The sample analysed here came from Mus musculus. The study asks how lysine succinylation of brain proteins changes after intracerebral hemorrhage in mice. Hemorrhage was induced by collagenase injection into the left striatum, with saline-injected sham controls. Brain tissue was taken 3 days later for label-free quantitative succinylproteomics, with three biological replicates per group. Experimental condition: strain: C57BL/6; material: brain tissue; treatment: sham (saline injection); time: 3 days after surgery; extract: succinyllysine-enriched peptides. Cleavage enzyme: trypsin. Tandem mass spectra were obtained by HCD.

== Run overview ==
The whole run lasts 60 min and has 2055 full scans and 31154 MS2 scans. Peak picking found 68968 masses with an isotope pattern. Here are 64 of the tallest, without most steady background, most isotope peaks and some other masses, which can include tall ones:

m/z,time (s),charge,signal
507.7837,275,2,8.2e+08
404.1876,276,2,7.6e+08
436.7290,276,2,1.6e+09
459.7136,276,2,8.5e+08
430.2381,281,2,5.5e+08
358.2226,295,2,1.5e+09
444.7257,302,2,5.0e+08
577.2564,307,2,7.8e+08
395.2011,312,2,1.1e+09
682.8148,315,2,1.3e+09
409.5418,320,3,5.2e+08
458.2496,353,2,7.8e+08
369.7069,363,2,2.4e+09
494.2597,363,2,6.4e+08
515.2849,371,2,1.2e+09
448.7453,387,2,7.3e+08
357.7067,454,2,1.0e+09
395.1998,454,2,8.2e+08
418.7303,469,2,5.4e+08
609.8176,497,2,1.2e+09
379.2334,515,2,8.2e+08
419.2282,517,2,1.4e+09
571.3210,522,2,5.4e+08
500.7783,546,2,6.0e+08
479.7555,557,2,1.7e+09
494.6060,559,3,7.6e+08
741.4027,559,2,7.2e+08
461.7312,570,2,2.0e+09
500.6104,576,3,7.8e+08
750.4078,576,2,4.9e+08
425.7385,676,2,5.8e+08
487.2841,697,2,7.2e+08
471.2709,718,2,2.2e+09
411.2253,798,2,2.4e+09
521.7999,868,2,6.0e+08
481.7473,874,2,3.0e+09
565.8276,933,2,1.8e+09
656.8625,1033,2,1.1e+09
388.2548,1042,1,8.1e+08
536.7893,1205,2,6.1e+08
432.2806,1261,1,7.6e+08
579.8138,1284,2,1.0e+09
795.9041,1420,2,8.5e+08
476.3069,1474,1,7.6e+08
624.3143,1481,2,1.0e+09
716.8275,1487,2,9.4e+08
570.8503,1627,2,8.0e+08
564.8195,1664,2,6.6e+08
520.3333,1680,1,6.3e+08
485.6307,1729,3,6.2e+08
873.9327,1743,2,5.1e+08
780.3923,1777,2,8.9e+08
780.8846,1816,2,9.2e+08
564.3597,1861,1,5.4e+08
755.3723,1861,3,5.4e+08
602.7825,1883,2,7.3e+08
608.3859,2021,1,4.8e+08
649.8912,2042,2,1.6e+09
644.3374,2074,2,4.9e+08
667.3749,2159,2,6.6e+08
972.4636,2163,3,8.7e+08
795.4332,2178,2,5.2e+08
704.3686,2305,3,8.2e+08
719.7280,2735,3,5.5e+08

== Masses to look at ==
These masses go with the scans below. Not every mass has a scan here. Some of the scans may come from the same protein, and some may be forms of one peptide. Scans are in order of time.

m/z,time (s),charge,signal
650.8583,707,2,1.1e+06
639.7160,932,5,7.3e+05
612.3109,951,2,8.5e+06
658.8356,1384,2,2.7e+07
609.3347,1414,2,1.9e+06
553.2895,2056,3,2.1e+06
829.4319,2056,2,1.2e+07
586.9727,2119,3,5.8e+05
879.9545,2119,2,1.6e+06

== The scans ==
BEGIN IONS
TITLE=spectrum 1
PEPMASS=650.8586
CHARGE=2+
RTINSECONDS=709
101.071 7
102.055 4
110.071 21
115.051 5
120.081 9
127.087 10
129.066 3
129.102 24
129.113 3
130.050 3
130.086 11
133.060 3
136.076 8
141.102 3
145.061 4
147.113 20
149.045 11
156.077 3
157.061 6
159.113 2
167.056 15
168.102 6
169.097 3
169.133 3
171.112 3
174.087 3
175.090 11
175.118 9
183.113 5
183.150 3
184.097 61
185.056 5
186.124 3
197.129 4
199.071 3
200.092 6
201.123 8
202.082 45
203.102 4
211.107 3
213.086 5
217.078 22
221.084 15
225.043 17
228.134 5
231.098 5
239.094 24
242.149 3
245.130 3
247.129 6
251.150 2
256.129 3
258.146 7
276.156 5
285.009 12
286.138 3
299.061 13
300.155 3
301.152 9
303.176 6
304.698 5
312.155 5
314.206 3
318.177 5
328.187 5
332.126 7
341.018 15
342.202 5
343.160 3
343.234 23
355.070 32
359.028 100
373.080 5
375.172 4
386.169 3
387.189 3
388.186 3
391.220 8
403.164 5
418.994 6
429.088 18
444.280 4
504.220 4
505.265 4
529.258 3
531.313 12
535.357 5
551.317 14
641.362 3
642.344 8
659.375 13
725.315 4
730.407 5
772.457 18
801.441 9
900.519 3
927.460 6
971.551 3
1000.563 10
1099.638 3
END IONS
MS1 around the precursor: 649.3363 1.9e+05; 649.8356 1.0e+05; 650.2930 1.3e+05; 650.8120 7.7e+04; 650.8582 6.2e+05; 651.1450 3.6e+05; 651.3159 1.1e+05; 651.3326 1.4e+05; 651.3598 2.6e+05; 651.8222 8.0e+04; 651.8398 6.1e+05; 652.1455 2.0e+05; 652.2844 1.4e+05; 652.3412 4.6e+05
Fragment assignments: y1 +K 147.113, y3 +PV 343.234, y4 +T 444.280, y5 +S 531.313, y6 +Q 659.375, y7 +I 772.457, y8 +K(+100.02) 1000.563, y9 +V 1099.638, b2 +SN 202.082, b3 +V 301.152, b4 +K(+100.02) 529.258, b5 +I 642.344, y1-H2O 129.102, y1-NH3 130.086, y6-H2O 641.362, b2-NH3 185.056, a2 174.087, int. STP 286.138, immonium Q 101.071
ID: SNVK(+100.02)IQSTPVK
Conf.: 99%
Protein: Ras-related protein Rab-1A (Rab1a, P62821)

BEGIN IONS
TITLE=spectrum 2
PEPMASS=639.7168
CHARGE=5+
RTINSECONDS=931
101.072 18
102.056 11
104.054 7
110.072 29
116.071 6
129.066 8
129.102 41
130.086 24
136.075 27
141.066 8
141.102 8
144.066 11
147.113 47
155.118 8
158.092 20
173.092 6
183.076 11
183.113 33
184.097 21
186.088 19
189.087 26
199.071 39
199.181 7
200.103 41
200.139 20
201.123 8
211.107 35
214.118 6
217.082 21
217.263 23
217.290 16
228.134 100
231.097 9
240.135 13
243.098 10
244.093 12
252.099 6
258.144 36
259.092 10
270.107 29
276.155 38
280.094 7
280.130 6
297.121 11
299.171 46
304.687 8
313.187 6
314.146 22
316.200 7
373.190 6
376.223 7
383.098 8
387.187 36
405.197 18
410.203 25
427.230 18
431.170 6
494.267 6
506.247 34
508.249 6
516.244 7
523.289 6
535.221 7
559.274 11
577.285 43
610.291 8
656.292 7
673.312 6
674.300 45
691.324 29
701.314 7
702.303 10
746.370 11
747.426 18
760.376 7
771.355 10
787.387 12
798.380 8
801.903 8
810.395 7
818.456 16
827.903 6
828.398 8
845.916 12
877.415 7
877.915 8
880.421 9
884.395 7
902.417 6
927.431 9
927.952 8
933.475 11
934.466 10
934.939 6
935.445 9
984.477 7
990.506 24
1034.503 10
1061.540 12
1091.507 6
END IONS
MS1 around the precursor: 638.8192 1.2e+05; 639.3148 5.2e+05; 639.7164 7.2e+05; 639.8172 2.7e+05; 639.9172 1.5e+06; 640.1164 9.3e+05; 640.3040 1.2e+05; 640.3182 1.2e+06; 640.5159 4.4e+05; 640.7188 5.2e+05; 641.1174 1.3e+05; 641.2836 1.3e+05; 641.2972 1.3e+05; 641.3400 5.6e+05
Fragment assignments: none made
ID: unidentified

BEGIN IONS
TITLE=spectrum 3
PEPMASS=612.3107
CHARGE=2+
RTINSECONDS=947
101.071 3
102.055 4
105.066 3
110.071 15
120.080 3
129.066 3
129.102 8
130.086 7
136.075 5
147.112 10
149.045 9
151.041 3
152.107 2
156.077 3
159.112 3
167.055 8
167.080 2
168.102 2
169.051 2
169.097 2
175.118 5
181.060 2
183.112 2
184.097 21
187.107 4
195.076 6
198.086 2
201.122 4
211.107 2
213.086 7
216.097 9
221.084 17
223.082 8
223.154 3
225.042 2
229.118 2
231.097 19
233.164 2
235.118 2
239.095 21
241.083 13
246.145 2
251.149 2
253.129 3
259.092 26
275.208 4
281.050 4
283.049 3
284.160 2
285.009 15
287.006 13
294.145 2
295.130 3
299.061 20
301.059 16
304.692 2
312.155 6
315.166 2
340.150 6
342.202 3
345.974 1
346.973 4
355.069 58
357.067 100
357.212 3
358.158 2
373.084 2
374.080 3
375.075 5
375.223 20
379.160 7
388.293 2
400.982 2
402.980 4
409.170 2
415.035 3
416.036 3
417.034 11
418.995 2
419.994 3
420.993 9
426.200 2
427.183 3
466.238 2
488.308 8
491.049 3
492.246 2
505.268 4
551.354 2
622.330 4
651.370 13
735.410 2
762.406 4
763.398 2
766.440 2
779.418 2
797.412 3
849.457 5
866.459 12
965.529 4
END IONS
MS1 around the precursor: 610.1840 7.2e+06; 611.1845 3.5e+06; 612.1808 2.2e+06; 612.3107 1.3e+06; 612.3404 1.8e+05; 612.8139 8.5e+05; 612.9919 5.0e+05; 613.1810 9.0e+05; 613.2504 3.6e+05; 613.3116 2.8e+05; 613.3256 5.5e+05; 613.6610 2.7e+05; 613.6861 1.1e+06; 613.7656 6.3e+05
Fragment assignments: y1 +K 147.112, y2 +K(+100.02) 375.223, y3 +L 488.308, y4 +Y 651.370, y6 +SQ 866.459, y7 +V 965.529, b2 +EE 259.092, b3 +V 358.158, y1-H2O 129.102, y1-NH3 130.086, y2-H2O 357.212, y5-NH3 762.406, b2-H2O 241.083, b3-H2O 340.150, b4-H2O 427.183, a1 102.055, a2 231.097, int. VSQ 315.166, int. SQY 379.160, int. SQYL 492.246, int. YLK(+100.02) 505.268, immonium Q 101.071, immonium Y 136.075
ID: EEVSQYLK(+100.02)K
Conf.: 99%
Protein: Putative peptidyl-tRNA hydrolase PTRHD1 (Ptrhd1, D3Z4S3)

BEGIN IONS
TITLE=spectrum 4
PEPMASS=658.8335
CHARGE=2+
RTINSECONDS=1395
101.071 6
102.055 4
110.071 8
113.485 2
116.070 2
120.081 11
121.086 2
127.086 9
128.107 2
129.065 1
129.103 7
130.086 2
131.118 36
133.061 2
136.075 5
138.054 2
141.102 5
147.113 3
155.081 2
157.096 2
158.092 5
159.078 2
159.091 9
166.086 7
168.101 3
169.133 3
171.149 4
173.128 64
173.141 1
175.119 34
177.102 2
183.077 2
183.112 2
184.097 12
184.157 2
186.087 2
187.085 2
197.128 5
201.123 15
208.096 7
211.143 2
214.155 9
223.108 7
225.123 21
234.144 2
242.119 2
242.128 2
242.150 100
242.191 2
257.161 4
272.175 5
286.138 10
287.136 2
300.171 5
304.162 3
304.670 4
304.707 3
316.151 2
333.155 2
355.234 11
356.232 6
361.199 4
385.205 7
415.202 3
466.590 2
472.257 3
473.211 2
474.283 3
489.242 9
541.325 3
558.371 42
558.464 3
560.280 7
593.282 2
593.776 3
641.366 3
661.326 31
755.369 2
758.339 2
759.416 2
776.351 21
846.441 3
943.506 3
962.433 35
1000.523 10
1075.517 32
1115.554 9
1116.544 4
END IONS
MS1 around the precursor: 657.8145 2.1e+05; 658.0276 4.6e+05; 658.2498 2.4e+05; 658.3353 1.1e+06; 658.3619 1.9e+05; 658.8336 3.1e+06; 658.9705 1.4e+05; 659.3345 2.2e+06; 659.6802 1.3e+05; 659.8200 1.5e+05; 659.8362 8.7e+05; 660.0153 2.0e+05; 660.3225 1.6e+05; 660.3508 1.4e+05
Fragment assignments: y1 +R 175.119, y2 +E 304.162, y4 +GQ 489.242, y5 +A 560.280, y6 +T 661.326, y7 +D 776.351, y8 +W 962.433, y9 +I 1075.517, b2 +LQ 242.150, b3 +I 355.234, y1-NH3 158.092, y2-NH3 287.136, y7-H2O 758.339, y8-NH3^2 473.211, y10-H2O^2 593.282, y10-NH3^2 593.776, b2-NH3 225.123, a2 214.155, int. AG 129.065, int. GQ 186.087, int. IW-CO 272.175, int. IW 300.171, immonium Q 101.071, immonium E 102.055, immonium W 159.091
ID: LQIWDTAGQER
Conf.: 85%
Alternatives: LQLWDTAGQER 10%
These differ only by I and L, which have the same mass.
Protein: Ras-related protein Rab-1A (Rab1a, P62821) (or a close relative)

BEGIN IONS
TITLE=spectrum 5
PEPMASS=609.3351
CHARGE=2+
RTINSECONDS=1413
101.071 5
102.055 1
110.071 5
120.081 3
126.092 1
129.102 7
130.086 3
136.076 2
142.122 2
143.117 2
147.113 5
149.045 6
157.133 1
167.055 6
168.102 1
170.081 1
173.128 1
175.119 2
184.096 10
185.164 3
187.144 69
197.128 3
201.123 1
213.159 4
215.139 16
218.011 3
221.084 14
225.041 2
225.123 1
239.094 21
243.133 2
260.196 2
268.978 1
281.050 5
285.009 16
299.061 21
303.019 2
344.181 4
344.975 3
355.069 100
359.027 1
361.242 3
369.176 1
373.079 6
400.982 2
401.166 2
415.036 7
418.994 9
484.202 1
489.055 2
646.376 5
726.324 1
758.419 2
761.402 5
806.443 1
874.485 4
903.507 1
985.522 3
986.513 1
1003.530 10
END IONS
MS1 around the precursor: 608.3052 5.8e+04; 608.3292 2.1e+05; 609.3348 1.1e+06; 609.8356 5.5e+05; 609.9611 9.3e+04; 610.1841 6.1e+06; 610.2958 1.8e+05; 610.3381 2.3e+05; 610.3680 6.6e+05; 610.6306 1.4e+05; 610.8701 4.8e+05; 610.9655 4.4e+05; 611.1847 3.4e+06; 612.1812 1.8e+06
Fragment assignments: y1 +K 147.113, y2 +I 260.196, y3 +T 361.242, y5 +GK(+100.02) 646.376, y6 +D 761.402, y7 +L 874.485, y8 +E 1003.530, b2 +TI 215.139, b3 +E 344.181, y1-H2O 129.102, y1-NH3 130.086, y8-H2O 985.522, b2-H2O 197.128, a2 187.144, int. DGK(+100.02) 401.166, immonium E 102.055
ID: TIELDGK(+100.02)TIK
Conf.: 99%
Protein: Ras-related protein Rab-1A (Rab1a, P62821) (or a close relative)

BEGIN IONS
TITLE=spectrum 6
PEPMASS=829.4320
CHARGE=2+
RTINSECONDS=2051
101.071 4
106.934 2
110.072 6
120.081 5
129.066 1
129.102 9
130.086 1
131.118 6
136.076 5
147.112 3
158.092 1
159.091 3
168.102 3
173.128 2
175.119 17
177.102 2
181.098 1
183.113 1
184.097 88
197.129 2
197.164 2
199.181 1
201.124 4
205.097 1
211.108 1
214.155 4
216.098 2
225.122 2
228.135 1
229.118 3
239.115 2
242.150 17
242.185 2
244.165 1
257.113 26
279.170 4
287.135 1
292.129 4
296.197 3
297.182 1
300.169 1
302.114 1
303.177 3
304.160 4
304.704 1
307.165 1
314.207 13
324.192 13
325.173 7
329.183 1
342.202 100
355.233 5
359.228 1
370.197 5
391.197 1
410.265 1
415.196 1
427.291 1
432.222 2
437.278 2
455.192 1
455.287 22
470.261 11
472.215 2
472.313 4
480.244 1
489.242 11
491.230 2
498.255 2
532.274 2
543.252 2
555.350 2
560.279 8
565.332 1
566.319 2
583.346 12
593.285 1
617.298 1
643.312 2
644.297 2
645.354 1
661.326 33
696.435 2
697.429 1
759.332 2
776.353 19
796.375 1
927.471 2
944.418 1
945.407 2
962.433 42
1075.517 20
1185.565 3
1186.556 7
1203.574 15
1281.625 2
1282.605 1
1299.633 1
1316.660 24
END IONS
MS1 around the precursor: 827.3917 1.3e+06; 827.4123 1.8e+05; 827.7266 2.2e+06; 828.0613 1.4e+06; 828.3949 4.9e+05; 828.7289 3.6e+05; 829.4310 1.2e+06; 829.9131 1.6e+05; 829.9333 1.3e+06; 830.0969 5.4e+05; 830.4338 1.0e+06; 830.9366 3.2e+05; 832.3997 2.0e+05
Relative to scan 4, the neutral mass is about 341.20 Da heavier. Shared peaks include scan 4's y1, y2, y4, y5, y6, y7, y8 and y9. Moved by the same mass: scan 4's b2 to 583.346 (b4 here), b3 to 696.435 (b5 here).
Fragment assignments: y1 +R 175.119, y2 +E 304.160, y3 +Q 432.222, y4 +G 489.242, y5 +A 560.279, y6 +T 661.326, y7 +D 776.353, y8 +W 962.433, y9 +I 1075.517, y10 +Q 1203.574, y11 +L 1316.660, b2 +IK(+100.02) 342.202, b3 +L 455.287, b4 +Q 583.346, b5 +I 696.435, y1-NH3 158.092, y2-NH3 287.135, y3-NH3 415.196, y4-NH3 472.215, y5-NH3 543.252, y6-H2O 643.312, y6-NH3 644.297, y7-NH3 759.332, y8-H2O 944.418, y8-NH3 945.407, y10-H2O 1185.565, y10-NH3 1186.556, y10-H2O^2 593.285, y11-NH3 1299.633, b2-H2O 324.192, b2-NH3 325.173, b3-H2O 437.278, b4-H2O 565.332, b4-NH3 566.319, a2 314.207, a3 427.291, a4 555.350, int. AG 129.066, int. LQ-CO 214.155, int. LQ 242.150, int. IW 300.169, int. WD 302.114, int. LQI 355.233, int. K(+100.02)LQ 470.261, immonium Q 101.071, immonium W 159.091
ID: IK(+100.02)LQIWDTAGQER
Conf.: 90%
Protein: Ras-related protein Rab-1A (Rab1a, P62821) (or a close relative)

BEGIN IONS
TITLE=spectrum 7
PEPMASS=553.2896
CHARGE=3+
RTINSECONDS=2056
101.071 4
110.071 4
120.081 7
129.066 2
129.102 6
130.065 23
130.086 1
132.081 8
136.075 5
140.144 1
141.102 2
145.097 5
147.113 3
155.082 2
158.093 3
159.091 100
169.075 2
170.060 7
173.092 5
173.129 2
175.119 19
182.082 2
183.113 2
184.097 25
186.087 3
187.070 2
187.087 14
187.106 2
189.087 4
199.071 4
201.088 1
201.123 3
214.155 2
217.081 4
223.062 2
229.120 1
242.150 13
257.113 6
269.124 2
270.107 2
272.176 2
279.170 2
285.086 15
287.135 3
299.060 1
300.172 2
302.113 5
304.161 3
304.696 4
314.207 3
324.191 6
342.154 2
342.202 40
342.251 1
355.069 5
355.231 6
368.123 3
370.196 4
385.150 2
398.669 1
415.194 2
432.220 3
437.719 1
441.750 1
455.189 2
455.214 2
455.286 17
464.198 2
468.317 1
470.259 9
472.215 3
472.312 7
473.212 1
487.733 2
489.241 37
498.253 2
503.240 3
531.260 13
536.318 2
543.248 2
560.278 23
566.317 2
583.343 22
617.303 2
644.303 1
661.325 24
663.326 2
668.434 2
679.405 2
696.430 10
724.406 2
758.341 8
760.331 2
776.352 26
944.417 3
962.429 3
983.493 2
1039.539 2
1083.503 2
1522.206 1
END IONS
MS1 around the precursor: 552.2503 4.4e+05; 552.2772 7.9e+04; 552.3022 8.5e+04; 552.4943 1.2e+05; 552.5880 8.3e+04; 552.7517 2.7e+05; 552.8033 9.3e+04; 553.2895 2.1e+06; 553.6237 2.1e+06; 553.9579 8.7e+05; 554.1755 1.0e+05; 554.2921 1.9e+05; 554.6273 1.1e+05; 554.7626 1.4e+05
Same neutral mass as scan 6, in a different charge state and at about the same time. Shared peaks include scan 6's y1, y2, y3, y4, y5, y6, y7 and y8.
Fragment assignments: y1 +R 175.119, y2 +E 304.161, y3 +Q 432.220, y4 +G 489.241, y5 +A 560.278, y6 +T 661.325, y7 +D 776.352, y8 +W 962.429, b2 +IK(+100.02) 342.202, b3 +L 455.286, b4 +Q 583.343, b5 +I 696.430, y1-NH3 158.093, y2-NH3 287.135, y3-NH3 415.194, y4-NH3 472.215, y5-NH3 543.248, y6-NH3 644.303, y7-H2O 758.341, y8-H2O 944.417, b2-H2O 324.191, b4-NH3 566.317, b5-NH3 679.405, a2 314.207, a5 668.434, int. AG 129.066, int. TA-CO 145.097, int. TA-H2O 155.082, int. TA 173.092, int. GQ 186.087, int. DT-CO 189.087, int. DT-H2O 199.071, int. LQ-CO 214.155, int. DT 217.081, int. LQ 242.150, int. IW-CO 272.176, int. IW 300.172, int. WD 302.113, int. LQI 355.231, int. K(+100.02)LQ 470.259, immonium Q 101.071, immonium W 159.091
ID: IK(+100.02)LQIWDTAGQER
Conf.: 90%
Protein: Ras-related protein Rab-1A (Rab1a, P62821) (or a close relative)

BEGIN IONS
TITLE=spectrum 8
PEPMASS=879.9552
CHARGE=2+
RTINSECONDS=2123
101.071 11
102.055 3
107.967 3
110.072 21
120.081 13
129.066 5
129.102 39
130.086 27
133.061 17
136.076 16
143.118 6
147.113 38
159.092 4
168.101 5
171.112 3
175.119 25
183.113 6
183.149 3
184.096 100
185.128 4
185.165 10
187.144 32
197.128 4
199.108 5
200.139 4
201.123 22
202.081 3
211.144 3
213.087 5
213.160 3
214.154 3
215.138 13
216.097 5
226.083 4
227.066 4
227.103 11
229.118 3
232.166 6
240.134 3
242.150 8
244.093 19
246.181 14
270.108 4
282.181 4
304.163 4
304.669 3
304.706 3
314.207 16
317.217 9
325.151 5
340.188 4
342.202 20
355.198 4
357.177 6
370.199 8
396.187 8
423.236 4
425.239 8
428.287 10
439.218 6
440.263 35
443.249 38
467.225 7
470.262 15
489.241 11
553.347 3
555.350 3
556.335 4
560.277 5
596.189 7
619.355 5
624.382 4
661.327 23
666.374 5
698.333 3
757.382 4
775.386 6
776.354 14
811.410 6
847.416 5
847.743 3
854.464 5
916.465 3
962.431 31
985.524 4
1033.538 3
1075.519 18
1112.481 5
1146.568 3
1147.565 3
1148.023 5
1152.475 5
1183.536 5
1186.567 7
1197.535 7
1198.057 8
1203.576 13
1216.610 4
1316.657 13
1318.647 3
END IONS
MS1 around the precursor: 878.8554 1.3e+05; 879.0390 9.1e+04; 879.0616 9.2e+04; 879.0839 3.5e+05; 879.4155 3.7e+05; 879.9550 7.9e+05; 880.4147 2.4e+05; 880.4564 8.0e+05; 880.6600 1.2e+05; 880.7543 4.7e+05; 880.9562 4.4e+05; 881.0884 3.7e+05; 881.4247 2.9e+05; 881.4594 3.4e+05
Relative to scan 6, the neutral mass is about 101.05 Da heavier. The peaks in common include that scan's y4, y5, y6, y7, y8, y9, y10 and y11. Moved by the same mass: that scan's b2 to 443.249 (b3 here), b3 to 556.335 (b4 here).
Fragment assignments: y1 +R 175.119, y2 +E 304.163, y4 +GQ 489.241, y5 +A 560.277, y6 +T 661.327, y7 +D 776.354, y8 +W 962.431, y9 +I 1075.519, y10 +Q 1203.576, y11 +L 1316.657, b2 +TI 215.138, b3 +K(+100.02) 443.249, b4 +L 556.335, b2-H2O 197.128, b3-H2O 425.239, a2 187.144, int. K(+100.02)LQ 470.262, immonium Q 101.071, immonium E 102.055, immonium W 159.092
ID: TIK(+100.02)LQIWDTAGQER
Conf.: 99%
Protein: Ras-related protein Rab-1A (Rab1a, P62821) (or a close relative)

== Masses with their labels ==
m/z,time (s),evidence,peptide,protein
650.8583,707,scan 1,SNVK(+100.02)IQSTPVK,Rab1a
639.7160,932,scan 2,not assigned,-
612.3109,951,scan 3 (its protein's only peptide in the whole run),EEVSQYLK(+100.02)K,Ptrhd1 (rests on one peptide)
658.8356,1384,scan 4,LQIWDTAGQER,Rab1a (or a close relative)
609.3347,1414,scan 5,TIELDGK(+100.02)TIK,Rab1a (or a close relative)
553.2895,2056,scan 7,IK(+100.02)LQIWDTAGQER,Rab1a (or a close relative)
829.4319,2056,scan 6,IK(+100.02)LQIWDTAGQER,Rab1a (or a close relative)
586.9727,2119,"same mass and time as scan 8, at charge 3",TIK(+100.02)LQIWDTAGQER,Rab1a (or a close relative)
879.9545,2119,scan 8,TIK(+100.02)LQIWDTAGQER,Rab1a (or a close relative)

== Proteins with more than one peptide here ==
- Scans 1, 4, 5, 6, 7 and 8: 5 peptides of Ras-related protein Rab-1A (Rab1a, P62821). These scans cover residues 52-72 and 188-198 of its 205 residues. 4 of the peptides could also come from a close relative.